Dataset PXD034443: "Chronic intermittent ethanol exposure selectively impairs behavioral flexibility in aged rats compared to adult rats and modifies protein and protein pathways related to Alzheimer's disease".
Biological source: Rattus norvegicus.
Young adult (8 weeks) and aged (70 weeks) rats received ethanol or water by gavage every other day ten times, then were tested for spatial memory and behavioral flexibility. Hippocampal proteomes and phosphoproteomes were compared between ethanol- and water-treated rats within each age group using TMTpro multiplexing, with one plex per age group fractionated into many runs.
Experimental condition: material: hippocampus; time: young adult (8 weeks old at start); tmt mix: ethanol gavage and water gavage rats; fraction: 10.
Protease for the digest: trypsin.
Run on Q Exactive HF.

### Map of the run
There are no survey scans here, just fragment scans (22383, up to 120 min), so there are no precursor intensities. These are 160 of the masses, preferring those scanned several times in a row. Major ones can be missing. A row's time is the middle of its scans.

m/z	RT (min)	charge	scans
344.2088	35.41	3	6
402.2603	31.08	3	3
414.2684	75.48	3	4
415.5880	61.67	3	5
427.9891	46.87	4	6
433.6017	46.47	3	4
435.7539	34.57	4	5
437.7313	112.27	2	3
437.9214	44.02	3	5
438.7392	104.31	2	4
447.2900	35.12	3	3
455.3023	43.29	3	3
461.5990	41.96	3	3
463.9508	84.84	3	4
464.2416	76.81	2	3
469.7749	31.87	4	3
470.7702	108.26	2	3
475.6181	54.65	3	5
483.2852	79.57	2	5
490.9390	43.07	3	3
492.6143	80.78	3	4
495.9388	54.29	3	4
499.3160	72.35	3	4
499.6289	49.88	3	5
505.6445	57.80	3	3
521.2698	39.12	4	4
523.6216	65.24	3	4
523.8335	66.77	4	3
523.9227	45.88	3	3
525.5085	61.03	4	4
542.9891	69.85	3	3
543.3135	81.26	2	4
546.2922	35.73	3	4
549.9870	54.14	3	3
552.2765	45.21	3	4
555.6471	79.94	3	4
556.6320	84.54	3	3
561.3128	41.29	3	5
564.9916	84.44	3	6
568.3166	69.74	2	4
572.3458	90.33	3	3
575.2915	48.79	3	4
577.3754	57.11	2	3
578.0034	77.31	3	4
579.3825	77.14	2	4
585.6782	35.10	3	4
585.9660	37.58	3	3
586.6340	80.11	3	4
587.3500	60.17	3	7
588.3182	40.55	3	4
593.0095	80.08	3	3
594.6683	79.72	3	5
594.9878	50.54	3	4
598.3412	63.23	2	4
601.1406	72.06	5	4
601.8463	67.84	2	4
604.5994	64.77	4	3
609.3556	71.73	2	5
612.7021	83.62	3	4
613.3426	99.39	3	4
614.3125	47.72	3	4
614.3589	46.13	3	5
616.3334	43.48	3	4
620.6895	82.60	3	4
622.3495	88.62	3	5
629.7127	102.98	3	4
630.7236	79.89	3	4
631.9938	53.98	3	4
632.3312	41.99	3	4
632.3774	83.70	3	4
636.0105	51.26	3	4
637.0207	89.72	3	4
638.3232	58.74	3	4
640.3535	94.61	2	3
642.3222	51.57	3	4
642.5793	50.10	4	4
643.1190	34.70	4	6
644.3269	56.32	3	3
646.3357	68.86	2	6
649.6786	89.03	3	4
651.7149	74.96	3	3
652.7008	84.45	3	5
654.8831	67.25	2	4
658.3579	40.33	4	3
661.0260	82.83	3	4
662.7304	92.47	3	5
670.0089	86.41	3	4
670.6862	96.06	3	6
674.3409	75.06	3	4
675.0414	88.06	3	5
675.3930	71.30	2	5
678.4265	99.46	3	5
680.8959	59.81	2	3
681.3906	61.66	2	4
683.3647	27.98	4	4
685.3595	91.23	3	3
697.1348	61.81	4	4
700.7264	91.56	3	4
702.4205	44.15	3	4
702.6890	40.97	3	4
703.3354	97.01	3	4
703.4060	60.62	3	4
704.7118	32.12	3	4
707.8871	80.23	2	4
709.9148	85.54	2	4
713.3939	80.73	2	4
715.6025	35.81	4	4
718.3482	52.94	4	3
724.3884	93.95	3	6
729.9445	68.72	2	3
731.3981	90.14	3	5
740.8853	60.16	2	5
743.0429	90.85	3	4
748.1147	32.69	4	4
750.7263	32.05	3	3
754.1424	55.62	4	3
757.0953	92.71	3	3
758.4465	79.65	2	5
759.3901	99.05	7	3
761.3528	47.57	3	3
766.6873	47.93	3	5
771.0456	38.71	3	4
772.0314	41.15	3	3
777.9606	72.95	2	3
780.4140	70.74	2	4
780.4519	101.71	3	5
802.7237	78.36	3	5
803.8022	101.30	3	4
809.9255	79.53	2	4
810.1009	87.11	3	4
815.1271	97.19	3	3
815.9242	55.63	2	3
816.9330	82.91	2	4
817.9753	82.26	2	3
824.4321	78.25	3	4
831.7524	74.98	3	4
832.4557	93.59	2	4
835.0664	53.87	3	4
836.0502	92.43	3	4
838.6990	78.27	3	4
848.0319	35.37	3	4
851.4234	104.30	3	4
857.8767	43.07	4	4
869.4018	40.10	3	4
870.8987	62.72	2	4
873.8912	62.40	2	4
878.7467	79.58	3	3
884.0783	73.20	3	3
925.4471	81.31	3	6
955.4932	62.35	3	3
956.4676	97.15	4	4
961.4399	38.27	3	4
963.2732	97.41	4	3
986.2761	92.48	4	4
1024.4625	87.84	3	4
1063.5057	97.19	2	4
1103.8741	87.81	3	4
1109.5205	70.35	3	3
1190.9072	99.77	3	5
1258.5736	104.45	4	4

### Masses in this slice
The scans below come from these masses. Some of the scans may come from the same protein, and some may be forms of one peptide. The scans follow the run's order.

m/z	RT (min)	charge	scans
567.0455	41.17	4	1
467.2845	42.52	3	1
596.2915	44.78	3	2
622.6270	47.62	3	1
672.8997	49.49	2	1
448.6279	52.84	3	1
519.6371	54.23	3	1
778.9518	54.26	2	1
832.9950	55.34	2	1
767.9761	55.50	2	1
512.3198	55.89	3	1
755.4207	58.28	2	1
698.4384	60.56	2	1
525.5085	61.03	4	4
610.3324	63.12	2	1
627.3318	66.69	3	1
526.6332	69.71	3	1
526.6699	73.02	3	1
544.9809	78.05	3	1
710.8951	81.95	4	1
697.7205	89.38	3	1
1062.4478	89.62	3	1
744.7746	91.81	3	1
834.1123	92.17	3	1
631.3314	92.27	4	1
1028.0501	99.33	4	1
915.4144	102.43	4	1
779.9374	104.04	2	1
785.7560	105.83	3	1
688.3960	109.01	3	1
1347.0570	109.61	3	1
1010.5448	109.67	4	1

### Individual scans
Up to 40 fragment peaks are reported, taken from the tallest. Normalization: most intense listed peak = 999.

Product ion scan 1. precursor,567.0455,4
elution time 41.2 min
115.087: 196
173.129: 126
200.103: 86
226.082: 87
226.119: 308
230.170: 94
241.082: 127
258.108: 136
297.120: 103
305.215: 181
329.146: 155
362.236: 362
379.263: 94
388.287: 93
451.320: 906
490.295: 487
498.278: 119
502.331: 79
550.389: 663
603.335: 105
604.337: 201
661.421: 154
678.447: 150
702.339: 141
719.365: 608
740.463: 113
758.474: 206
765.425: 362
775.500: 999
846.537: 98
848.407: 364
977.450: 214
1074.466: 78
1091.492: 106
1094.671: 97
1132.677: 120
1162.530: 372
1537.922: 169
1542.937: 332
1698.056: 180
Peak identities:
m/z 451.320: y1+ +K(+304.21)
m/z 550.389: y2+ +V
m/z 678.447: y3+ +Q
m/z 775.500: y4+ +P
m/z 846.537: y5+ +A
m/z 362.236: b1+ +(+304.21)-G
m/z 490.295: b2+ +Q
m/z 604.337: b3+ +N
m/z 719.365: b4+ +D
m/z 848.407: b5+ +E
m/z 977.450: b6+ +E
m/z 1091.492: b7+ +N
m/z 1162.530: b8+ +A
m/z 661.421: y3-NH3+
m/z 758.474: y4-NH3+
m/z 702.339: b4-NH3+
m/z 1074.466: b7-NH3+
m/z 200.103: int(AQ)
m/z 226.119: int(PQ)
m/z 258.108: int(QE)
m/z 329.146: int(AQE)
m/z 305.215: intact tag
Call: (+304.21)-GQNDEENAQEAPQVK(+304.21) (prob. 99%)
Protein: Mono-ADP ribosylhydrolase 2 (Macrod2, A0A8I5ZYG2)

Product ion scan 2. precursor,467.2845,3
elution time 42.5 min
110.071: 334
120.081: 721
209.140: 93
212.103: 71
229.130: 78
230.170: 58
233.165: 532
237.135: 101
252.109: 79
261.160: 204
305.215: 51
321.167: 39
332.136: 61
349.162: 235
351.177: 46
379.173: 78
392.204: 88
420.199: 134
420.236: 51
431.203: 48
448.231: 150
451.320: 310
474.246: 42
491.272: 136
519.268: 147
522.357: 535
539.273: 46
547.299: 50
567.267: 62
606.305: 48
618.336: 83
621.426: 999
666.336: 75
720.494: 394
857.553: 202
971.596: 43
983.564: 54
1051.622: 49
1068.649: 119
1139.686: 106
Peak identities:
m/z 451.320: y1+ +K(+304.21)
m/z 522.357: y2+ +A
m/z 621.426: y3+ +V
m/z 720.494: y4+ +V
m/z 857.553: y5+ +H
m/z 971.596: y6+ +N
m/z 1068.649: y7+ +P
m/z 1139.686: y8+ +A
m/z 261.160: b2+ +IF
m/z 1051.622: y7-NH3+
m/z 233.165: a2+
m/z 209.140: int(HV-CO)
m/z 212.103: int(PN)
m/z 237.135: int(HV)
m/z 252.109: int(NH)
m/z 349.162: int(PNH)
m/z 351.177: int(NHV)
m/z 420.199: int(APNH)
m/z 448.231: int(PNHV)
m/z 547.299: int(PNHVV)
m/z 618.336: int(PNHVVA)
m/z 110.071: immonium H
m/z 120.081: immonium F
m/z 305.215: intact tag
Call: IFAPNHVVAK(+304.21) (prob. 99%)
Protein: Large ribosomal subunit protein eL20 (Rpl18a, P62718)

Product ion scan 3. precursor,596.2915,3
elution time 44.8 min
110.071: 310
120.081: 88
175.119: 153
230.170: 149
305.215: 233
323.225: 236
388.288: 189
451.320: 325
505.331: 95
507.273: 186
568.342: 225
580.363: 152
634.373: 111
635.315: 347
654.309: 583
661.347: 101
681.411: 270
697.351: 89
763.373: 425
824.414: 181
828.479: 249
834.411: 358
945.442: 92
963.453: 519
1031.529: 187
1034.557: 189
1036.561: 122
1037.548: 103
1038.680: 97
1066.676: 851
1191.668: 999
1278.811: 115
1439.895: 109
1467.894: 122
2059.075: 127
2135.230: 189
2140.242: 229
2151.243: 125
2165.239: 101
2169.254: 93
Peak identities:
m/z 175.119: y1+ +R
m/z 635.315: y5+
m/z 763.373: y7+ +GA
m/z 834.411: y8+ +A
m/z 963.453: y9+ +E
m/z 507.273: b2+ +(+304.21)-SD
m/z 654.309: b3+ +M(+15.99)
m/z 824.414: b5+ +AV
m/z 945.442: y9-H2O+
m/z 661.347: b4-CH4SO+
m/z 305.215: intact tag
Call: (+304.21)-SDM(+15.99)AVEAGAPYAER (prob. 99%)
Protein: Immunoglobulin superfamily member 8 (Igsf8, A0A8I6ANQ3)

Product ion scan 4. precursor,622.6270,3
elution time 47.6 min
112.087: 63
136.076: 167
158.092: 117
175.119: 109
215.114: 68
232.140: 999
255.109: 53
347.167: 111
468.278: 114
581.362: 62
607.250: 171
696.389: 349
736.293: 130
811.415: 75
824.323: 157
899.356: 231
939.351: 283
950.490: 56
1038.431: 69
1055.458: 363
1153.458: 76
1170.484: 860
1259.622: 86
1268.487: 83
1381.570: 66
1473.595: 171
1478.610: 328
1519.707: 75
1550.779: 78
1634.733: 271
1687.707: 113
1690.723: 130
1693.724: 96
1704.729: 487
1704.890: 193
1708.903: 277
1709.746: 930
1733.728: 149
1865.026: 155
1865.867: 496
Peak identities:
m/z 175.119: y1+ +R
m/z 232.140: y2+ +G
m/z 347.167: y3+ +D
m/z 607.250: y5+ +ME
m/z 736.293: y6+ +E
m/z 899.356: y7+ +Y
m/z 1055.458: y8+ +R
m/z 1170.484: y9+ +D
m/z 468.278: b1+ +(+304.21)-Y
m/z 581.362: b2+ +L
m/z 696.389: b3+ +D
m/z 811.415: b4+ +D
m/z 1259.622: b7+ +RYE
m/z 1519.707: b9+ +ME
m/z 1634.733: b10+ +D
m/z 158.092: y1-NH3+
m/z 215.114: y2-NH3+
m/z 1038.431: y8-NH3+
m/z 1153.458: y9-NH3+
m/z 1268.487: y10-NH3+
m/z 1381.570: y11-NH3+
m/z 950.490: b5-NH3+
m/z 1865.867: prec+
m/z 112.087: immonium R-NH3
m/z 136.076: immonium Y
Call: (+304.21)-YLDDRYEMEDGR (prob. 99%)
Protein: Adenylate cyclase type 9 (Adcy9, M0R5U4)

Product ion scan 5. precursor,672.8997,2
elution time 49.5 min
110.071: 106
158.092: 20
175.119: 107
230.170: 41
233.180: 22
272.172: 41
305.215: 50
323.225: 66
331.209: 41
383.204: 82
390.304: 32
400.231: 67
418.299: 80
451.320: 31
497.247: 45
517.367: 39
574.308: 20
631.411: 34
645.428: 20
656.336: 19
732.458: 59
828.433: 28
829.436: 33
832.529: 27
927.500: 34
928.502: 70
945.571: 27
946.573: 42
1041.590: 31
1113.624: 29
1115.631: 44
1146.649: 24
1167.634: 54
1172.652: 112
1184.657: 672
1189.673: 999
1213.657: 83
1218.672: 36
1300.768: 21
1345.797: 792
Peak identities:
m/z 175.119: y1+ +R
m/z 400.231: y4+ +PGA
m/z 828.433: y8+
m/z 927.500: y9+ +V
m/z 418.299: b1+ +(+304.21)-L
m/z 517.367: b2+ +V
m/z 631.411: b3+ +N
m/z 732.458: b4+ +T
m/z 945.571: b6+ +VN
m/z 158.092: y1-NH3+
m/z 383.204: y4-NH3+
m/z 497.247: y5-NH3+
m/z 390.304: a1+
m/z 305.215: intact tag
Call: (+304.21)-LVNTVNPGAR (prob. 99%)
Protein: Regulator of nonsense transcripts 1 (Upf1, A0A0U1RS25)

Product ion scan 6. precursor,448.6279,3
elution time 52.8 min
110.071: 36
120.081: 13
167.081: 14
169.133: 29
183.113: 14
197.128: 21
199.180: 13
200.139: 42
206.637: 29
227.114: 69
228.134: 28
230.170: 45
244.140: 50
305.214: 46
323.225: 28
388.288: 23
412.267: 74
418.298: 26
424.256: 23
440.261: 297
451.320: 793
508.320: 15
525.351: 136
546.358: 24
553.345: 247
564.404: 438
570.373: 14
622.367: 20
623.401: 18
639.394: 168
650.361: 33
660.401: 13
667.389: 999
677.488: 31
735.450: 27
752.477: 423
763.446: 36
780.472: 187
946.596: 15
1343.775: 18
Peak identities:
m/z 451.320: y1+ +K(+304.21)
m/z 564.404: y2+ +L
m/z 677.488: y3+ +I
m/z 244.140: b2+ +SR
m/z 440.261: b4+ +PV
m/z 553.345: b5+ +I
m/z 667.389: b6+ +N
m/z 780.472: b7+ +I
m/z 227.114: b2-NH3+
m/z 650.361: b6-NH3+
m/z 763.446: b7-NH3+
m/z 412.267: a4+
m/z 525.351: a5+
m/z 639.394: a6+
m/z 752.477: a7+
m/z 169.133: int(PV-CO)
m/z 197.128: int(PV)
m/z 200.139: int(IN-CO)
m/z 228.134: int(IN)
m/z 424.256: int(PVIN)
m/z 305.214: intact tag
Call: SRPVINILK(+304.21) (prob. 99%)
Protein: Integrin subunit alpha 6 (Itga6, A0ABK0LL92)

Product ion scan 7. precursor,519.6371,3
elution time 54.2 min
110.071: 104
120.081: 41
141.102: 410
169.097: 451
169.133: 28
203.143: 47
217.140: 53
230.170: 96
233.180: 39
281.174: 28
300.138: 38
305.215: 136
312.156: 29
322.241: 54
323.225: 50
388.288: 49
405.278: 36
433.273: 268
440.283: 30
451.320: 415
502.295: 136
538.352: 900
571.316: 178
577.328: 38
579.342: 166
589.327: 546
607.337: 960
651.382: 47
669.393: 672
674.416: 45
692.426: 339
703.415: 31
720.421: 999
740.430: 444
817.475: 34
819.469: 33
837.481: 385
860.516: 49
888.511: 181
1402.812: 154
Peak identities:
m/z 451.320: y1+ +K(+304.21)
m/z 538.352: y2+ +S
m/z 669.393: y3+ +M
m/z 740.430: y4+ +A
m/z 837.481: y5+ +P
m/z 433.273: b1+ +(+304.21)-Q
m/z 607.337: b3+ +SS
m/z 720.421: b4+ +L
m/z 817.475: b5+ +P
m/z 888.511: b6+ +A
m/z 651.382: y3-H2O+
m/z 819.469: y5-H2O+
m/z 502.295: b2-H2O+
m/z 589.327: b3-H2O+
m/z 405.278: a1+
m/z 579.342: a3+
m/z 692.426: a4+
m/z 860.516: a6+
m/z 141.102: int(PA-CO)
m/z 169.097: int(PA)
m/z 300.138: int(PAM)
m/z 305.215: intact tag
Call: (+304.21)-QSSLPAMSK(+304.21) (prob. 99%)
Protein: Protein wntless homolog (Wls, Q6P689)

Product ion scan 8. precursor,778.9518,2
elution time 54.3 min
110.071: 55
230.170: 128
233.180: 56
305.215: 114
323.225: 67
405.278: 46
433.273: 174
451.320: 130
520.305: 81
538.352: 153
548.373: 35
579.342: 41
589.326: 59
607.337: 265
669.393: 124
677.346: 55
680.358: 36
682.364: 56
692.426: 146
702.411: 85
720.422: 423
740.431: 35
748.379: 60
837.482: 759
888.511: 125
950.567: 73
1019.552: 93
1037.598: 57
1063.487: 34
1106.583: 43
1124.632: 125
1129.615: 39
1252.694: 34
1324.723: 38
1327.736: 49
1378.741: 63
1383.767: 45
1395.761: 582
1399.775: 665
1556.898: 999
Same neutral mass as scan 7, in a different charge state and at about the same time. Recurring here: scan 7's b3+, b4+, b6+, y1+, y2+, y3+, y4+ and y5+.
Peak identities:
m/z 451.320: y1+ +K(+304.21)
m/z 538.352: y2+ +S
m/z 669.393: y3+ +M
m/z 740.431: y4+ +A
m/z 837.482: y5+ +P
m/z 950.567: y6+ +L
m/z 1037.598: y7+ +S
m/z 1124.632: y8+ +S
m/z 433.273: b1+ +(+304.21)-Q
m/z 520.305: b2+ +S
m/z 607.337: b3+ +S
m/z 720.422: b4+ +L
m/z 888.511: b6+ +PA
m/z 1019.552: b7+ +M
m/z 1106.583: b8+ +S
m/z 589.326: b3-H2O+
m/z 702.411: b4-H2O+
m/z 405.278: a1+
m/z 579.342: a3+
m/z 692.426: a4+
m/z 1556.898: prec+
m/z 305.215: intact tag
Call: (+304.21)-QSSLPAMSK(+304.21) (prob. 99%)
Protein: Protein wntless homolog (Wls, Q6P689)

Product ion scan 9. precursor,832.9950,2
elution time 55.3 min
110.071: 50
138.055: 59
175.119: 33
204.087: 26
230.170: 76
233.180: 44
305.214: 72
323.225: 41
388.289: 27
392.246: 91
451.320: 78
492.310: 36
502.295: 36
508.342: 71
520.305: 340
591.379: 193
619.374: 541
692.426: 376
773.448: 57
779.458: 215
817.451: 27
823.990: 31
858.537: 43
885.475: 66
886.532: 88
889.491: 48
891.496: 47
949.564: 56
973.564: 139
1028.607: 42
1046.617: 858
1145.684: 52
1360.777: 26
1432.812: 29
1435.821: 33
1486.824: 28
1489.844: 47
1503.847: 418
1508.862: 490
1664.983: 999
Peak identities:
m/z 451.320: y1+ +K(+304.21)
m/z 508.342: y2+ +G
m/z 692.426: y4+ +PS
m/z 779.458: y5+ +S
m/z 949.564: y7+ +GL
m/z 1046.617: y8+ +P
m/z 1145.684: y9+ +V
m/z 392.246: b1+ +(+304.21)-S
m/z 520.305: b2+ +Q
m/z 619.374: b3+ +V
m/z 773.448: b5+ +PG
m/z 886.532: b6+ +L
m/z 973.564: b7+ +S
m/z 1028.607: y8-H2O+
m/z 502.295: b2-H2O+
m/z 492.310: a2+
m/z 591.379: a3+
m/z 858.537: a6+
m/z 823.990: prec-H2O++
m/z 1664.983: prec+
m/z 305.214: intact tag
Call: (+304.21)-SQVPGLSPSGK(+304.21) (prob. 99%)
Protein: Hydroxyacid-oxoacid transhydrogenase, mitochondrial (Adhfe1, Q4QQW3)

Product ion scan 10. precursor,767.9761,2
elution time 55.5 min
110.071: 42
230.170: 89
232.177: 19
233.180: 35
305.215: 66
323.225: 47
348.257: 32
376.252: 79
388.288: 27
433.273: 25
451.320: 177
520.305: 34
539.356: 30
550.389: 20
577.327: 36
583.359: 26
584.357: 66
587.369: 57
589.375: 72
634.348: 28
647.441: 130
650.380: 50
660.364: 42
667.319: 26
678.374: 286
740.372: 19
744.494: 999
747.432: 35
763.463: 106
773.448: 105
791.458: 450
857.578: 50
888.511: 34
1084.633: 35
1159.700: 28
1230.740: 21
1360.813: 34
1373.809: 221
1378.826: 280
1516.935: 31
Peak identities:
m/z 451.320: y1+ +K(+304.21)
m/z 550.389: y2+ +V
m/z 647.441: y3+ +P
m/z 744.494: y4+ +P
m/z 857.578: y5+ +L
m/z 1159.700: y9+
m/z 376.252: b1+ +(+304.21)-A
m/z 433.273: b2+ +G
m/z 520.305: b3+ +S
m/z 577.327: b4+ +G
m/z 678.374: b5+ +T
m/z 791.458: b6+ +L
m/z 888.511: b7+ +P
m/z 1084.633: b9+ +PV
m/z 660.364: b5-H2O+
m/z 773.448: b6-H2O+
m/z 348.257: a1+
m/z 650.380: a5+
m/z 763.463: a6+
m/z 305.215: intact tag
Call: (+304.21)-AGSGTLPPVK(+304.21) (prob. 99%)
Protein: Brefeldin A-inhibited guanine nucleotide-exchange protein 1 (Arfgef1, D4A631)

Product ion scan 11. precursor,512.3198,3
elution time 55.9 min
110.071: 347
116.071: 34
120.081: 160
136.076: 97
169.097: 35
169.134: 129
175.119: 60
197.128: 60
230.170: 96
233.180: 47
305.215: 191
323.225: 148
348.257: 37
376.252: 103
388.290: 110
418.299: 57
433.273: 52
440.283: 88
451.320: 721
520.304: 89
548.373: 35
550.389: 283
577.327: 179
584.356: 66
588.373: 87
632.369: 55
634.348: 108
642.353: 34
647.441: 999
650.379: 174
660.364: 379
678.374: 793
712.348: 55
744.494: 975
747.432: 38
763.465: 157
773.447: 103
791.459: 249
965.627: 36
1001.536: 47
Same neutral mass as scan 10, at another charge and at about the same time. The peaks in common include that scan's b3+, b4+, b5+, b6+, y1+, y2+, y3+ and y4+.
Peak identities:
m/z 451.320: y1+ +K(+304.21)
m/z 550.389: y2+ +V
m/z 647.441: y3+ +P
m/z 744.494: y4+ +P
m/z 376.252: b1+ +(+304.21)-A
m/z 433.273: b2+ +G
m/z 520.304: b3+ +S
m/z 577.327: b4+ +G
m/z 678.374: b5+ +T
m/z 791.459: b6+ +L
m/z 660.364: b5-H2O+
m/z 773.447: b6-H2O+
m/z 348.257: a1+
m/z 650.379: a5+
m/z 763.465: a6+
m/z 169.134: int(PV-CO)
m/z 197.128: int(PV)
m/z 305.215: intact tag
Call: (+304.21)-AGSGTLPPVK(+304.21) (prob. 99%)
Protein: Brefeldin A-inhibited guanine nucleotide-exchange protein 1 (Arfgef1, D4A631)

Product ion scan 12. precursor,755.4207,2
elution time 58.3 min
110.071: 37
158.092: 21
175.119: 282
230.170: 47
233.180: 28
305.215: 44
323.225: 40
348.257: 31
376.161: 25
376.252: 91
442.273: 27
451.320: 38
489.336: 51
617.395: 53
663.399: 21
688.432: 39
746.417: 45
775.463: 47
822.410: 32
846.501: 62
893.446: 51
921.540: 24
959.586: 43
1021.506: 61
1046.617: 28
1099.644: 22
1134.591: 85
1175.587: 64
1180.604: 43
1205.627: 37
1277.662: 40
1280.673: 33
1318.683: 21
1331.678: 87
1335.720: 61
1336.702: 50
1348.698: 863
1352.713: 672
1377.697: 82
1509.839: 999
Peak identities:
m/z 175.119: y1+ +R
m/z 822.410: y7+
m/z 893.446: y8+ +A
m/z 1021.506: y9+ +Q
m/z 1134.591: y10+ +L
m/z 376.252: b1+ +(+304.21)-A
m/z 489.336: b2+ +L
m/z 617.395: b3+ +Q
m/z 688.432: b4+ +A
m/z 775.463: b5+ +S
m/z 846.501: b6+ +A
m/z 959.586: b7+ +L
m/z 1046.617: b8+ +S
m/z 1335.720: b10+ +AW(+31.99)
m/z 158.092: y1-NH3+
m/z 376.161: y2-NH3+
m/z 1099.644: b9-H2O+
m/z 348.257: a1+
m/z 746.417: prec-H2O++
m/z 1509.839: prec+
m/z 305.215: intact tag
Call: (+304.21)-ALQASALSAW(+31.99)R (prob. 90%)
Protein: Fructose-bisphosphate aldolase C (Aldoc, P09117)

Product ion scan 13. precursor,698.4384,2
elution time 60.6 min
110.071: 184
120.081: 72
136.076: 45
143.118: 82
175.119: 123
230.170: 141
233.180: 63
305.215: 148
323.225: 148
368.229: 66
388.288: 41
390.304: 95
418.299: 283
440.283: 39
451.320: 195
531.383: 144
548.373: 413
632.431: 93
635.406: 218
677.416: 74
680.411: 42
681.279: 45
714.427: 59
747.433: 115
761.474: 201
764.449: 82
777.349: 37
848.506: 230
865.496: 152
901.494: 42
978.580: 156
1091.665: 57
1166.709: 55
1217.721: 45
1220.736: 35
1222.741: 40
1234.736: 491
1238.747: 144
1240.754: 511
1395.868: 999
Peak identities:
m/z 451.320: y1+ +K(+304.21)
m/z 548.373: y2+ +P
m/z 635.406: y3+ +S
m/z 764.449: y4+ +E
m/z 865.496: y5+ +T
m/z 978.580: y6+ +L
m/z 418.299: b1+ +(+304.21)-L
m/z 531.383: b2+ +L
m/z 632.431: b3+ +T
m/z 761.474: b4+ +E
m/z 848.506: b5+ +S
m/z 390.304: a1+
m/z 1395.868: prec+
m/z 305.215: intact tag
Call: (+304.21)-LLTESPK(+304.21) (prob. 99%)
Protein: Lysosomal-trafficking regulator (Lyst, A0A8I6B436)

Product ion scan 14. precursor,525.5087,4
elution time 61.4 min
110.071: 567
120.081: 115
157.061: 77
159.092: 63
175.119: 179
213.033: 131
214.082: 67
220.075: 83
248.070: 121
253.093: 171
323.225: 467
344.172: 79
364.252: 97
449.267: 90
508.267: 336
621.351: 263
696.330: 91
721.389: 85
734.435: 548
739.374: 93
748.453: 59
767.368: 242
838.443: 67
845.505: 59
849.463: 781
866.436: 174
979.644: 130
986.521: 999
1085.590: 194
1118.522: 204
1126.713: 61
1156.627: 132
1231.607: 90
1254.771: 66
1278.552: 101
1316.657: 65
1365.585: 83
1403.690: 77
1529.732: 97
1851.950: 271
Peak identities:
m/z 175.119: y1+ +R
m/z 508.267: y3+ +FW
m/z 621.351: y4+ +I
m/z 734.435: y5+ +L
m/z 849.463: y6+ +D
m/z 986.521: y7+ +H
m/z 1085.590: y8+ +V
m/z 1156.627: y9+ +A
m/z 1316.657: y10+ +C(+57.02)
m/z 1403.690: y11+ +S
m/z 696.330: b4+
m/z 1365.585: b10+
m/z 344.172: y2-NH3+
m/z 1529.732: y13-H2O+
m/z 364.252: a1+
m/z 220.075: int(SC(+57.02)-CO)
m/z 248.070: int(SC(+57.02))
m/z 253.093: int(HD)
m/z 110.071: immonium H
m/z 120.081: immonium F
m/z 159.092: immonium W
Call: (+304.21)-SC(+57.02)GSSC(+57.02)AVHDLIFWR (prob. 99%)
Protein: Isoform 2 of Reticulon-3 (Rtn3, Q6RJR6-2) (or a close relative)

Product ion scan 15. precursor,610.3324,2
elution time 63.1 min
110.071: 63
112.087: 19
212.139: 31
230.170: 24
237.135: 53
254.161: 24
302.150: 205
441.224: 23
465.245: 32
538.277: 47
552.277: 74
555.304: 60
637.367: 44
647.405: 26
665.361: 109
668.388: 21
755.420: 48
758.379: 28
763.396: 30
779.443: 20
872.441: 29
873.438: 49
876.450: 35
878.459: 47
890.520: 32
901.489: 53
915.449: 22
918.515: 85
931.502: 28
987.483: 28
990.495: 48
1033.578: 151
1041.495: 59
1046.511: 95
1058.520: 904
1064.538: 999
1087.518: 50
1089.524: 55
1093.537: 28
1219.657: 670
Peak identities:
m/z 302.150: y2+ +PW
m/z 555.304: y4+ +PR
m/z 668.388: y5+ +L
m/z 755.420: y6+ +S
m/z 465.245: b1+ +(+304.21)-C(+57.02)
m/z 552.277: b2+ +S
m/z 665.361: b3+ +L
m/z 918.515: b5+ +PR
m/z 441.224: y3-NH3+
m/z 538.277: y4-NH3+
m/z 901.489: b5-NH3+
m/z 637.367: a3+
m/z 890.520: a5+
m/z 1219.657: prec+
m/z 112.087: immonium R-NH3
Call: (+304.21)-C(+57.02)SLPRPW (prob. 95%)
Protein: Fructose-bisphosphate aldolase C (Aldoc, P09117)

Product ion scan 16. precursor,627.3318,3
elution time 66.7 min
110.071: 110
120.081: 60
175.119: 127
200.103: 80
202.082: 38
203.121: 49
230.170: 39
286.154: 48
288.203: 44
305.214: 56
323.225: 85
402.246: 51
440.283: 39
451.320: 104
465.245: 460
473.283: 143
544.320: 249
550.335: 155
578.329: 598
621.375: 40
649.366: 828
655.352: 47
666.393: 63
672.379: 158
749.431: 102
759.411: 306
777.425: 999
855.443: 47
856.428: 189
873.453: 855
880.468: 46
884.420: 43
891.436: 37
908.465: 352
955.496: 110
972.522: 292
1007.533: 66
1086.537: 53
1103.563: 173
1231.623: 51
Peak identities:
m/z 175.119: y1+ +R
m/z 288.203: y2+ +I
m/z 402.246: y3+ +N
m/z 473.283: y4+ +A
m/z 544.320: y5+ +A
m/z 672.379: y6+ +Q
m/z 759.411: y7+ +S
m/z 873.453: y8+ +N
m/z 972.522: y9+ +V
m/z 1103.563: y10+ +M
m/z 1231.623: y11+ +Q
m/z 465.245: b1+ +(+304.21)-C(+57.02)
m/z 578.329: b2+ +I
m/z 649.366: b3+ +A
m/z 777.425: b4+ +Q
m/z 908.465: b5+ +M
m/z 1007.533: b6+ +V
m/z 655.352: y6-NH3+
m/z 855.443: y8-H2O+
m/z 856.428: y8-NH3+
m/z 955.496: y9-NH3+
m/z 1086.537: y10-NH3+
m/z 891.436: b5-NH3+
m/z 550.335: a2+
m/z 621.375: a3+
m/z 749.431: a4+
m/z 880.468: a5+
m/z 200.103: int(AQ)
m/z 202.082: int(NS)
m/z 305.214: intact tag
Call: (+304.21)-C(+57.02)IAQMVNSQAANIR (prob. 99%)
Protein: Brefeldin A-inhibited guanine nucleotide-exchange protein 1 (Arfgef1, D4A631)

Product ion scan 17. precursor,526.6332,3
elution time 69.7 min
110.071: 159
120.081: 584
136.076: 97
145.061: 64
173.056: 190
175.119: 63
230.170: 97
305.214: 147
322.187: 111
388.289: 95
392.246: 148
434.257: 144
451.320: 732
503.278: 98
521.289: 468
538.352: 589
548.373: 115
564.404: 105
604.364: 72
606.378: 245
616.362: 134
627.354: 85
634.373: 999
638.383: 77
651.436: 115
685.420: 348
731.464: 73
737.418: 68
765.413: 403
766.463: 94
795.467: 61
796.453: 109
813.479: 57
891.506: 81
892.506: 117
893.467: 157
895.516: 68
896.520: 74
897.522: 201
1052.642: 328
Peak identities:
m/z 451.320: y1+ +K(+304.21)
m/z 538.352: y2+ +S
m/z 685.420: y3+ +F
m/z 813.479: y4+ +Q
m/z 434.257: b1+ +(+304.21)-E
m/z 521.289: b2+ +S
m/z 634.373: b3+ +L
m/z 765.413: b4+ +M
m/z 893.467: b5+ +Q
m/z 795.467: y4-H2O+
m/z 796.453: y4-NH3+
m/z 503.278: b2-H2O+
m/z 616.362: b3-H2O+
m/z 606.378: a3+
m/z 737.418: a4+
m/z 120.081: immonium F
m/z 305.214: intact tag
Call: (+304.21)-ESLMQFSK(+304.21) (prob. 99%)
Protein: Regulator of nonsense transcripts 1 (Upf1, A0A0U1RS25)

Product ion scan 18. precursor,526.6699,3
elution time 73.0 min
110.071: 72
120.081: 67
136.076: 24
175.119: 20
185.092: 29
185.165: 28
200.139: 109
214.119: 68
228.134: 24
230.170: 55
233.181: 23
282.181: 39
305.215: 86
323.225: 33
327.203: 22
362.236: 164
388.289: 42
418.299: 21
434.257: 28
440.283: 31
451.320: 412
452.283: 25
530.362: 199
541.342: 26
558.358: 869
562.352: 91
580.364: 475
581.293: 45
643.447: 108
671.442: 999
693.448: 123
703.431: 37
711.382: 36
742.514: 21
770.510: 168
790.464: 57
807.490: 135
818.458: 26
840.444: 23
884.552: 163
Peak identities:
m/z 451.320: y1+ +K(+304.21)
m/z 580.364: y2+ +E
m/z 693.448: y3+ +I
m/z 807.490: y4+ +N
m/z 362.236: b1+ +(+304.21)-G
m/z 558.358: b3+ +PV
m/z 671.442: b4+ +L
m/z 770.510: b5+ +V
m/z 884.552: b6+ +N
m/z 562.352: y2-H2O+
m/z 790.464: y4-NH3+
m/z 530.362: a3+
m/z 643.447: a4+
m/z 742.514: a5+
m/z 200.139: int(NI-CO)
m/z 214.119: int(VN)
m/z 228.134: int(NI)
m/z 327.203: int(LVN)
m/z 305.215: intact tag
Call: (+304.21)-GPVLVNIEK(+304.21) at M+1 (prob. 99%)
Protein: von Willebrand factor A domain-containing protein 8 (Vwa8, A0A0G2K3W1)

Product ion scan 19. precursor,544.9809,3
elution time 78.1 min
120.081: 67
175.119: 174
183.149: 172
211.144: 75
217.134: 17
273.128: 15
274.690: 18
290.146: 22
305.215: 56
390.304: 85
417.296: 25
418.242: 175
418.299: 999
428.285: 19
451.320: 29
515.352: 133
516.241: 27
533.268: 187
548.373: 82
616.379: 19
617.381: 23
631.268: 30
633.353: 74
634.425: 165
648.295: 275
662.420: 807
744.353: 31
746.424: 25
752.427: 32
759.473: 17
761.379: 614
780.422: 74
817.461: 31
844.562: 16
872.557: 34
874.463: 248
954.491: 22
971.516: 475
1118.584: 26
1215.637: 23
Peak identities:
m/z 451.320: y1+ +K(+304.21)
m/z 971.516: y6+
m/z 1118.584: y7+ +F
m/z 1215.637: y8+ +P
m/z 418.299: b1+ +(+304.21)-L
m/z 515.352: b2+ +P
m/z 662.420: b3+ +F
m/z 954.491: y6-NH3+
m/z 390.304: a1+
m/z 634.425: a3+
m/z 120.081: immonium F
m/z 305.215: intact tag
Call: (+304.21)-LPFASTC(+57.02)TK(+304.21) (prob. 35%)
Protein: Trafficking protein particle complex subunit 6B (Trappc6b, A0ABK0LDW9), if the peptide is right

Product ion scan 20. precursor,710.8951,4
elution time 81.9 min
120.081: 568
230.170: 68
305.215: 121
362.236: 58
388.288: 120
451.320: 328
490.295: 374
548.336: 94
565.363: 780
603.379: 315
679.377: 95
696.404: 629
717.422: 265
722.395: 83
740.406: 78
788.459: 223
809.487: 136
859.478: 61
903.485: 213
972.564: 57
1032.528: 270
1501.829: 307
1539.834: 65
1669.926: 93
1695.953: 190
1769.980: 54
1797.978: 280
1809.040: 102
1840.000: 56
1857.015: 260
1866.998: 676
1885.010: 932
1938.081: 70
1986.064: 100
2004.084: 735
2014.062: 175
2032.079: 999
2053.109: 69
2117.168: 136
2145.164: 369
Peak identities:
m/z 451.320: y1+ +K(+304.21)
m/z 565.363: y2+ +N
m/z 696.404: y3+ +M
m/z 809.487: y4+ +L
m/z 1695.953: y12+
m/z 1809.040: y13+ +I
m/z 1938.081: y14+ +E
m/z 2053.109: y15+ +D
m/z 362.236: b1+ +(+304.21)-G
m/z 490.295: b2+ +Q
m/z 603.379: b3+ +L
m/z 717.422: b4+ +N
m/z 788.459: b5+ +A
m/z 903.485: b6+ +D
m/z 1032.528: b7+ +E
m/z 1501.829: b11+
m/z 1669.926: b13+ +PA
m/z 1797.978: b14+ +Q
m/z 1885.010: b15+ +S
m/z 2032.079: b16+ +F
m/z 2145.164: b17+ +L
m/z 548.336: y2-NH3+
m/z 679.377: y3-NH3+
m/z 1866.998: b15-H2O+
m/z 2014.062: b16-H2O+
m/z 1769.980: a14+
m/z 1857.015: a15+
m/z 2004.084: a16+
m/z 2117.168: a17+
m/z 120.081: immonium F
m/z 305.215: intact tag
Call: (+304.21)-GQLNADEISLRPAQSFLMNK(+304.21) (prob. 99%)
Protein: Eukaryotic translation initiation factor 4 gamma 2 (Eif4g2, A0ABZ3NNC4)

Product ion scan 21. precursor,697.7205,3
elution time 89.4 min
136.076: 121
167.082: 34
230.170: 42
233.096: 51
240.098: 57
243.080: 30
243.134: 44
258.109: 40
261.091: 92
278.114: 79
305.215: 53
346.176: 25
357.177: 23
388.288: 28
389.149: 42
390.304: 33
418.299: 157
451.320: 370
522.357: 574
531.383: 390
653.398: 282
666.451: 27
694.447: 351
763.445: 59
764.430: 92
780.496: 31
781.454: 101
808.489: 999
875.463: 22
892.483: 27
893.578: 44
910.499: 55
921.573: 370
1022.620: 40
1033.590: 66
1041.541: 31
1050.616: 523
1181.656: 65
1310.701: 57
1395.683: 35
Peak identities:
m/z 451.320: y1+ +K(+304.21)
m/z 522.357: y2+ +A
m/z 653.398: y3+ +M
m/z 781.454: y4+ +Q
m/z 910.499: y5+ +E
m/z 1041.541: y6+ +M
m/z 418.299: b1+ +(+304.21)-L
m/z 531.383: b2+ +L
m/z 694.447: b3+ +Y
m/z 808.489: b4+ +N
m/z 921.573: b5+ +L
m/z 1050.616: b6+ +E
m/z 1181.656: b7+ +M
m/z 1310.701: b8+ +E
m/z 763.445: y4-H2O+
m/z 764.430: y4-NH3+
m/z 892.483: y5-H2O+
m/z 1033.590: b6-NH3+
m/z 390.304: a1+
m/z 666.451: a3+
m/z 780.496: a4+
m/z 893.578: a5+
m/z 1022.620: a6+
m/z 233.096: int(EM-CO)
m/z 240.098: int(EQ-H2O)
m/z 243.080: int(EM-H2O)
m/z 243.134: int(LE)
m/z 258.109: int(EQ)
m/z 261.091: int(EM)
m/z 278.114: int(YN)
m/z 357.177: int(NLE)
m/z 389.149: int(MEQ)
m/z 136.076: immonium Y
m/z 305.215: intact tag
Call: (+304.21)-LLYNLEMEQMAK(+304.21) (prob. 99%)
Protein: Brefeldin A-inhibited guanine nucleotide-exchange protein 1 (Arfgef1, D4A631)

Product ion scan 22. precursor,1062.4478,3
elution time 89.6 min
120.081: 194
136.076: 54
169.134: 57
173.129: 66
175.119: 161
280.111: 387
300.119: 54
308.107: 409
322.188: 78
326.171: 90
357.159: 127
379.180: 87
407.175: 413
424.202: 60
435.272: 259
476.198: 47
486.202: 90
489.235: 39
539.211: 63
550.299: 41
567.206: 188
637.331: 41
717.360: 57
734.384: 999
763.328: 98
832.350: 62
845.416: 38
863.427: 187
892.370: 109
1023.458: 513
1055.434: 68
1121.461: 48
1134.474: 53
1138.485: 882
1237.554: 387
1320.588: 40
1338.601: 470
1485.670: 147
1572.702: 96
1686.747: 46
Peak identities: none made
Call: not identified

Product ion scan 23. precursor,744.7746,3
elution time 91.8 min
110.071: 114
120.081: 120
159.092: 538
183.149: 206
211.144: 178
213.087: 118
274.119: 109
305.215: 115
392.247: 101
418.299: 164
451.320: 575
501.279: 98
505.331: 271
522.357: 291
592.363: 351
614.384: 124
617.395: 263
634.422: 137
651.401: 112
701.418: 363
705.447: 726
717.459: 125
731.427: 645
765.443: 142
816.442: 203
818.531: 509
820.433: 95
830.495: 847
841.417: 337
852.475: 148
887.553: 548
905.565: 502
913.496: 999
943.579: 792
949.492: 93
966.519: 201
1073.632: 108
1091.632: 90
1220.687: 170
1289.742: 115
Peak identities:
m/z 451.320: y1+ +K(+304.21)
m/z 522.357: y2+ +A
m/z 651.401: y3+ +E
m/z 765.443: y4+ +N
m/z 852.475: y5+ +S
m/z 966.519: y6+ +N
m/z 1289.742: y9+ +PIL
m/z 392.247: b1+ +(+304.21)-S
m/z 505.331: b2+ +L
m/z 731.427: b4+ +PE
m/z 830.495: b5+ +V
m/z 943.579: b6+ +L
m/z 949.492: y6-NH3+
m/z 305.215: intact tag
Call: (+304.21)-SLPEVLPILNSNEAK(+304.21) (prob. 99%)
Protein: Integrin subunit alpha 6 (Itga6, A0ABK0LL92)

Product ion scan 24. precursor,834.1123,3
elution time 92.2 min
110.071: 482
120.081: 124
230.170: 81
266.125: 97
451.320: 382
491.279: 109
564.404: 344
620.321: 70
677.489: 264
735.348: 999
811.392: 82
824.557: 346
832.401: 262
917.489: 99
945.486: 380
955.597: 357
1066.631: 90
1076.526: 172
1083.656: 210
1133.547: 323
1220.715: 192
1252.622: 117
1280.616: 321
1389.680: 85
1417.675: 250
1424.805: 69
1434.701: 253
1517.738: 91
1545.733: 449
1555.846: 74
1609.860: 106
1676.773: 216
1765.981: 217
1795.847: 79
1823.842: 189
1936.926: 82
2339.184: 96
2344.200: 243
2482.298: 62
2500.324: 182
Peak identities:
m/z 451.320: y1+ +K(+304.21)
m/z 564.404: y2+ +L
m/z 677.489: y3+ +L
m/z 824.557: y4+ +F
m/z 955.597: y5+ +M
m/z 1083.656: y6+ +Q
m/z 1220.715: y7+ +H
m/z 1424.805: y9+ +GF
m/z 1555.846: y10+ +M
m/z 1765.981: y12+ +PI
m/z 491.279: b2+ +(+304.21)-AD
m/z 620.321: b3+ +E
m/z 735.348: b4+ +D
m/z 832.401: b5+ +P
m/z 945.486: b6+ +I
m/z 1076.526: b7+ +M
m/z 1133.547: b8+ +G
m/z 1280.616: b9+ +F
m/z 1417.675: b10+ +H
m/z 1545.733: b11+ +Q
m/z 1676.773: b12+ +M
m/z 1823.842: b13+ +F
m/z 1936.926: b14+ +L
m/z 1066.631: y6-NH3+
m/z 917.489: a6+
m/z 1252.622: a9+
m/z 1389.680: a10+
m/z 1517.738: a11+
m/z 1795.847: a13+
m/z 2500.324: prec+
m/z 266.125: int(HQ)
m/z 110.071: immonium H
m/z 120.081: immonium F
Call: (+304.21)-ADEDPIMGFHQMFLLK(+304.21) (prob. 99%)
Protein: Nuclear transport factor 2 (Nutf2, P61972)

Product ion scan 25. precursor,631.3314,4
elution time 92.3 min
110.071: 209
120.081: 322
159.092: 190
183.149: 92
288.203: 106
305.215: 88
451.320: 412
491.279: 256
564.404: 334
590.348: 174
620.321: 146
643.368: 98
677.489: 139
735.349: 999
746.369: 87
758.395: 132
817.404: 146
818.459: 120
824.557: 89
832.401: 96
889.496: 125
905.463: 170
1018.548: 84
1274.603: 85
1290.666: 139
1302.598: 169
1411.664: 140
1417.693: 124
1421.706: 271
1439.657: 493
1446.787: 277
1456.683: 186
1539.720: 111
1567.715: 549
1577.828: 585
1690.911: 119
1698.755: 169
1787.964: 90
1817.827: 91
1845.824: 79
Peak identities: none made
Call: unassigned

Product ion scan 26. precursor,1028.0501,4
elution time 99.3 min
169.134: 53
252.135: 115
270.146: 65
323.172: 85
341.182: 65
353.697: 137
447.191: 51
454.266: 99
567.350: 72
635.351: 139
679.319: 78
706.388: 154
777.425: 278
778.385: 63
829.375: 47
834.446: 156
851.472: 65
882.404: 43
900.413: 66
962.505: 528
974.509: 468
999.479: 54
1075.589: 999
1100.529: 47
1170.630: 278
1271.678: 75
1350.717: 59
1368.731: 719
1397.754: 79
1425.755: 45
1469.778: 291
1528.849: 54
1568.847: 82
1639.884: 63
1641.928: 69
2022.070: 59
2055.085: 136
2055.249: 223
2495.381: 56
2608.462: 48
Peak identities:
m/z 679.319: y6+
m/z 778.385: y7+ +V
m/z 974.509: y9+ +PV
m/z 1170.630: y11+ +PV
m/z 1271.678: y12+ +T
m/z 1368.731: y13+ +P
m/z 1469.778: y14+ +T
m/z 1568.847: y15+ +V
m/z 1639.884: y16+ +A
m/z 2022.070: y20+
m/z 635.351: b3+ +(+304.21)-AMQ
m/z 706.388: b4+ +A
m/z 777.425: b5+ +A
m/z 834.446: b6+ +G
m/z 962.505: b7+ +Q
m/z 1075.589: b8+ +I
m/z 1528.849: b13+
m/z 1641.928: b14+ +L
m/z 1350.717: y13-H2O+
m/z 1397.754: b12-H2O+
m/z 2055.085: prec++
m/z 252.135: int(PAT-H2O)
m/z 270.146: int(PAT)
m/z 341.182: int(PATA)
m/z 447.191: int(PTM(+15.99)T)
m/z 454.266: int(PATAL)
m/z 567.350: int(PATALL)
Call: (+304.21)-AMQAAGQIPATALLPTM(+15.99)TPDGLAVTPTPVPVVGSQMTR (prob. 90%)
Protein: Splicing factor U2AF subunit (U2af2, F2Z3T9)

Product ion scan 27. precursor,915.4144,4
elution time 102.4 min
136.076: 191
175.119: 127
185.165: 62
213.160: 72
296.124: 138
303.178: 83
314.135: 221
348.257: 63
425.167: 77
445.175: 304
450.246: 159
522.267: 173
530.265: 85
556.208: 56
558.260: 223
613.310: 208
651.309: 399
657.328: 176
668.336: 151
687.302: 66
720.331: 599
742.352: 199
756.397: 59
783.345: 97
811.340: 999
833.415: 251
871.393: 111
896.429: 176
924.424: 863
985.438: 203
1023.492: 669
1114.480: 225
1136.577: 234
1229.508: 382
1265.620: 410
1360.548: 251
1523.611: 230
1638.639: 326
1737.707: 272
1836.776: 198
Peak identities:
m/z 175.119: y1+ +R
m/z 303.178: y2+ +Q
m/z 450.246: y3+ +F
m/z 613.310: y4+ +Y
m/z 742.352: y5+ +E
m/z 871.393: y6+ +E
m/z 985.438: y7+ +N
m/z 1114.480: y8+ +E
m/z 1229.508: y9+ +D
m/z 1360.548: y10+ +M
m/z 1523.611: y11+ +Y
m/z 1638.639: y12+ +D
m/z 1737.707: y13+ +V
m/z 1836.776: y14+ +V
m/z 522.267: b2+ +(+304.21)-GC(+57.02)
m/z 651.309: b3+ +E
m/z 811.340: b4+ +C(+57.02)
m/z 924.424: b5+ +I
m/z 1023.492: b6+ +V
m/z 1136.577: b7+ +L
m/z 1265.620: b8+ +E
m/z 783.345: a4+
m/z 896.429: a5+
m/z 185.165: int(IV-CO)
m/z 213.160: int(IV)
m/z 296.124: int(EPS-H2O)
m/z 314.135: int(EPS)
m/z 445.175: int(PSEM)
m/z 558.260: int(PSEMI)
m/z 657.328: int(PSEMIV)
m/z 136.076: immonium Y
Call: (+304.21)-GC(+57.02)EC(+57.02)IVLEPSEMIVVDYMDENEEYFQR (prob. 99%)
Protein: Rap guanine nucleotide exchange factor 2 (Rapgef2, A0ABK0LJJ5)

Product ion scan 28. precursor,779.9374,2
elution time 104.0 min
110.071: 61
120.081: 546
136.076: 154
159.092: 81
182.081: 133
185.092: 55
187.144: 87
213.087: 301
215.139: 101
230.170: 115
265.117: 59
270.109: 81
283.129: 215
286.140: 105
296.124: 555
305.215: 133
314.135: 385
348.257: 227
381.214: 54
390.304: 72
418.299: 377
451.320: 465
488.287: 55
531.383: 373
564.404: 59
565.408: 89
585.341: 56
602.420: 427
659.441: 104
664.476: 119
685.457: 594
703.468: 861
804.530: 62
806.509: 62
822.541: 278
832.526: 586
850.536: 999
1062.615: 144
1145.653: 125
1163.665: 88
Peak identities:
m/z 182.081: y1+ +Y
m/z 283.129: y2+ +T
m/z 418.299: b1+ +(+304.21)-L
m/z 531.383: b2+ +I
m/z 602.420: b3+ +A
m/z 703.468: b4+ +T
m/z 850.536: b5+ +F
m/z 1062.615: b7+ +PD
m/z 1163.665: b8+ +T
m/z 265.117: y2-H2O+
m/z 685.457: b4-H2O+
m/z 832.526: b5-H2O+
m/z 1145.653: b8-H2O+
m/z 390.304: a1+
m/z 822.541: a5+
m/z 185.092: int(PD-CO)
m/z 187.144: int(TL-CO)
m/z 213.087: int(PD)
m/z 215.139: int(TL)
m/z 296.124: int(PDT-H2O)
m/z 314.135: int(PDT)
m/z 120.081: immonium F
m/z 136.076: immonium Y
m/z 305.215: intact tag
Call: (+304.21)-LIATFPDTLTY (prob. 99%)
Protein: Integrin subunit alpha 6 (Itga6, A0ABK0LL92)

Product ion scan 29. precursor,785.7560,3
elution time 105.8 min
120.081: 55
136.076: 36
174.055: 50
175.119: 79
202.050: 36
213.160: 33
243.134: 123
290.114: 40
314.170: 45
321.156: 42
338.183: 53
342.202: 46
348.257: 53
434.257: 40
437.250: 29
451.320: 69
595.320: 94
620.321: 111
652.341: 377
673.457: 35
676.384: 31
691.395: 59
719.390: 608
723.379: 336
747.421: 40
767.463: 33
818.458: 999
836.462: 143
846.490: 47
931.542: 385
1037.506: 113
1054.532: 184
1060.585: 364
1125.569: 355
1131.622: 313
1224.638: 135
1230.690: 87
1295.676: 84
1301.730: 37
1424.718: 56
Peak identities:
m/z 175.119: y1+ +R
m/z 338.183: y2+ +Y
m/z 437.250: y3+ +V
m/z 595.320: y5+ +GT
m/z 652.341: y6+ +G
m/z 723.379: y7+ +A
m/z 836.462: y8+ +L
m/z 1054.532: y9+ +W(+31.99)
m/z 1125.569: y10+ +A
m/z 1224.638: y11+ +V
m/z 1295.676: y12+ +A
m/z 1424.718: y13+ +E
m/z 434.257: b1+ +(+304.21)-E
m/z 620.321: b3+ +EG
m/z 719.390: b4+ +V
m/z 818.458: b5+ +V
m/z 931.542: b6+ +L
m/z 1060.585: b7+ +E
m/z 1131.622: b8+ +A
m/z 1230.690: b9+ +V
m/z 1301.730: b10+ +A
m/z 321.156: y2-NH3+
m/z 1037.506: y9-NH3+
m/z 691.395: a4+
m/z 213.160: int(VL)
m/z 243.134: int(LE)
m/z 290.114: int(AW(+31.99))
m/z 314.170: int(LEA)
m/z 342.202: int(VLE)
m/z 136.076: immonium Y
Call: (+304.21)-EEGVVLEAVAW(+31.99)LAGGTVYR (prob. 90%)
Protein: Immunoglobulin superfamily member 8 (Igsf8, A0A8I6ANQ3)

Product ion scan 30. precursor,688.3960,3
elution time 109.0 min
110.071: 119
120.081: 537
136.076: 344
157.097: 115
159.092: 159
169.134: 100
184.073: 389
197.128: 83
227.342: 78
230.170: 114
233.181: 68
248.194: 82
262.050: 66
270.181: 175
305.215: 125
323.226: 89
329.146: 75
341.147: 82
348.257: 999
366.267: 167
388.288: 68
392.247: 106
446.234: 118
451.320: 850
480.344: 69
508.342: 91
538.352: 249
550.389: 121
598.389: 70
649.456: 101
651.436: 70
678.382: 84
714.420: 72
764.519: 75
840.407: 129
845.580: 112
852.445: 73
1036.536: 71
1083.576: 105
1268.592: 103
Peak identities: none made
Call: not identified

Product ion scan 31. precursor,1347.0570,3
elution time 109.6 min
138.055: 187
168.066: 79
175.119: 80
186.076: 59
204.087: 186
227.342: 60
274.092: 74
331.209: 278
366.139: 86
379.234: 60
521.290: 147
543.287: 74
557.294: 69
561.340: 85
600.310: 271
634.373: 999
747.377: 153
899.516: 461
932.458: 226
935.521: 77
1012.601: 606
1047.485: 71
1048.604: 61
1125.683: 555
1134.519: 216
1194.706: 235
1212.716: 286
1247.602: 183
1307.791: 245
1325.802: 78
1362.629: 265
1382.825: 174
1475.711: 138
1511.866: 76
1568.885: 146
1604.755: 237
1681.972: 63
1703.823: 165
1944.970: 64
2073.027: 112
Peak identities:
m/z 175.119: y1+ +R
m/z 331.209: y3+ +GV
m/z 543.287: y5+ +PD
m/z 600.310: y6+ +G
m/z 747.377: y7+ +F
m/z 932.458: y9+ +NA
m/z 1047.485: y10+ +D
m/z 1134.519: y11+ +S
m/z 1247.602: y12+ +L
m/z 1362.629: y13+ +D
m/z 1475.711: y14+ +L
m/z 1604.755: y15+ +E
m/z 1703.823: y16+ +V
m/z 1944.970: y18+ +QL
m/z 2073.027: y20+ +GA
m/z 521.290: b2+ +(+304.21)-SE
m/z 634.373: b3+ +I
m/z 899.516: b6+ +PPA
m/z 1012.601: b7+ +L
m/z 1125.683: b8+ +I
m/z 1212.716: b9+ +S
m/z 1325.802: b10+ +L
m/z 1382.825: b11+ +G
m/z 1511.866: b12+ +E
m/z 1568.885: b13+ +G
m/z 1681.972: b14+ +L
m/z 1194.706: b9-H2O+
m/z 1307.791: b10-H2O+
m/z 379.234: int(IPPA)
Call: (+304.21)-SEIPPALISLGEGLITAGAQLVELDLSDNAFGPDGVR (prob. 99%)
Protein: Ran GTPase-activating protein 1 (Rangap1, A0A0G2K5R3)

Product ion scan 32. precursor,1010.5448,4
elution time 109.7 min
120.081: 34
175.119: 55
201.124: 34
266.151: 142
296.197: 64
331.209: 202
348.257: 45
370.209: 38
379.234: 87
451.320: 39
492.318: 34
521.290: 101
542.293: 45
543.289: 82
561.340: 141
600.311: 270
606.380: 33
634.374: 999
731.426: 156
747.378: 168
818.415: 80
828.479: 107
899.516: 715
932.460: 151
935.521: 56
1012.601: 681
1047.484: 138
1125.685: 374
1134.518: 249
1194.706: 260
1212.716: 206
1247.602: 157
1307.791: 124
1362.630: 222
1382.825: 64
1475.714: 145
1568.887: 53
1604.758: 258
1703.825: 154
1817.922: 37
The same neutral mass as scan 31, at another charge and at about the same time. Shared peaks include that scan's y9+, y10+, y11+, y12+, y13+, y14+, y15+ and y16+.
Peak identities:
m/z 175.119: y1+ +R
m/z 331.209: y3+ +GV
m/z 543.289: y5+ +PD
m/z 600.311: y6+ +G
m/z 747.378: y7+ +F
m/z 818.415: y8+ +A
m/z 932.460: y9+ +N
m/z 1047.484: y10+ +D
m/z 1134.518: y11+ +S
m/z 1247.602: y12+ +L
m/z 1362.630: y13+ +D
m/z 1475.714: y14+ +L
m/z 1604.758: y15+ +E
m/z 1703.825: y16+ +V
m/z 521.290: b2+ +(+304.21)-SE
m/z 634.374: b3+ +I
m/z 731.426: b4+ +P
m/z 828.479: b5+ +P
m/z 899.516: b6+ +A
m/z 1012.601: b7+ +L
m/z 1125.685: b8+ +I
m/z 1212.716: b9+ +S
m/z 1382.825: b11+ +LG
m/z 1568.887: b13+ +EG
m/z 1194.706: b9-H2O+
m/z 1307.791: b10-H2O+
m/z 606.380: a3+
m/z 201.124: int(IS)
m/z 266.151: int(PPA)
m/z 370.209: int(GAQL)
m/z 379.234: int(IPPA)
m/z 492.318: int(PPALI)
m/z 120.081: immonium F
Call: (+304.21)-SEIPPALISLGEGLITAGAQLVELDLSDNAFGPDGVR (prob. 99%)
Protein: Ran GTPase-activating protein 1 (Rangap1, A0A0G2K5R3)

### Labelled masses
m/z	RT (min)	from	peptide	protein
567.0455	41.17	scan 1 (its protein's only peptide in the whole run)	(+304.21)-GQNDEENAQEAPQVK(+304.21)	Macrod2 (rests on one peptide)
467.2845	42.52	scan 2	IFAPNHVVAK(+304.21)	Rpl18a
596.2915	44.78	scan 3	(+304.21)-SDM(+15.99)AVEAGAPYAER	Igsf8
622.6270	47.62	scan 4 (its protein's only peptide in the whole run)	(+304.21)-YLDDRYEMEDGR	Adcy9 (rests on one peptide)
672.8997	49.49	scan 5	(+304.21)-LVNTVNPGAR	Upf1
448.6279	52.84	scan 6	SRPVINILK(+304.21)	Itga6
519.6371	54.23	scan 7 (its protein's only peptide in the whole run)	(+304.21)-QSSLPAMSK(+304.21)	Wls (rests on one peptide)
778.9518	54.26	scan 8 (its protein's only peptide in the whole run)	(+304.21)-QSSLPAMSK(+304.21)	Wls (rests on one peptide)
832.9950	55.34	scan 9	(+304.21)-SQVPGLSPSGK(+304.21)	Adhfe1
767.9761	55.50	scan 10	(+304.21)-AGSGTLPPVK(+304.21)	Arfgef1
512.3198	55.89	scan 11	(+304.21)-AGSGTLPPVK(+304.21)	Arfgef1
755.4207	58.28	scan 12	(+304.21)-ALQASALSAW(+31.99)R	Aldoc
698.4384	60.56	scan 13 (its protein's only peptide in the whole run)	(+304.21)-LLTESPK(+304.21)	Lyst (rests on one peptide)
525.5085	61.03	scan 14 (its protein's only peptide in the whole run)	(+304.21)-SC(+57.02)GSSC(+57.02)AVHDLIFWR	Rtn3 (or a close relative) (rests on one peptide)
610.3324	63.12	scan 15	(+304.21)-C(+57.02)SLPRPW	Aldoc
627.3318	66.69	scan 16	(+304.21)-C(+57.02)IAQMVNSQAANIR	Arfgef1
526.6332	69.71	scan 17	(+304.21)-ESLMQFSK(+304.21)	Upf1
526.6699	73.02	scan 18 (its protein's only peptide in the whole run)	(+304.21)-GPVLVNIEK(+304.21) at M+1	Vwa8 (rests on one peptide)
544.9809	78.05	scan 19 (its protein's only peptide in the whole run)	(+304.21)-LPFASTC(+57.02)TK(+304.21) (only a guess)	Trappc6b, if the peptide is right (rests on one peptide)
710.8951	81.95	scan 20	(+304.21)-GQLNADEISLRPAQSFLMNK(+304.21)	Eif4g2
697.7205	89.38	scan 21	(+304.21)-LLYNLEMEQMAK(+304.21)	Arfgef1
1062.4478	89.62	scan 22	unknown	-
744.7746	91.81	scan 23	(+304.21)-SLPEVLPILNSNEAK(+304.21)	Itga6
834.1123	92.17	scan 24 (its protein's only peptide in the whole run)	(+304.21)-ADEDPIMGFHQMFLLK(+304.21)	Nutf2 (rests on one peptide)
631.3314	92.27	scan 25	unknown	-
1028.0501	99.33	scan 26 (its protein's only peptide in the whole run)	(+304.21)-AMQAAGQIPATALLPTM(+15.99)TPDGLAVTPTPVPVVGSQMTR	U2af2 (rests on one peptide)
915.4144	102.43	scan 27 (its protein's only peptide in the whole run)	(+304.21)-GC(+57.02)EC(+57.02)IVLEPSEMIVVDYMDENEEYFQR	Rapgef2 (rests on one peptide)
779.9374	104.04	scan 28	(+304.21)-LIATFPDTLTY	Itga6
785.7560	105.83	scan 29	(+304.21)-EEGVVLEAVAW(+31.99)LAGGTVYR	Igsf8
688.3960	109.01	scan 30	unknown	-
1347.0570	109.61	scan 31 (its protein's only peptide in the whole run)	(+304.21)-SEIPPALISLGEGLITAGAQLVELDLSDNAFGPDGVR	Rangap1 (rests on one peptide)
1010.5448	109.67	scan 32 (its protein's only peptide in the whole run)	(+304.21)-SEIPPALISLGEGLITAGAQLVELDLSDNAFGPDGVR	Rangap1 (rests on one peptide)

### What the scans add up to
- Scans 3 and 29: 2 peptides of Immunoglobulin superfamily member 8 (Igsf8, A0A8I6ANQ3). These scans cover residues 272-285 and 484-502 of its 661 residues.
- Scans 5 and 17: 2 peptides of Regulator of nonsense transcripts 1 (Upf1, A0A0U1RS25). These scans cover residues 914-921 and 925-934 of its 1124 residues.
- Scans 6, 23 and 28: 3 peptides of Integrin subunit alpha 6 (Itga6, A0ABK0LL92). These scans cover residues 503-511, 638-652 and 739-749 of its 1129 residues.
- Scans 10, 11, 16 and 21: 3 peptides of Brefeldin A-inhibited guanine nucleotide-exchange protein 1 (Arfgef1, D4A631). These scans cover residues 60-69, 906-917 and 1256-1269 of its 1846 residues.
- Scans 12 and 15: 2 peptides of Fructose-bisphosphate aldolase C (Aldoc, P09117). These scans cover residues 290-296 and 305-315 of its 363 residues.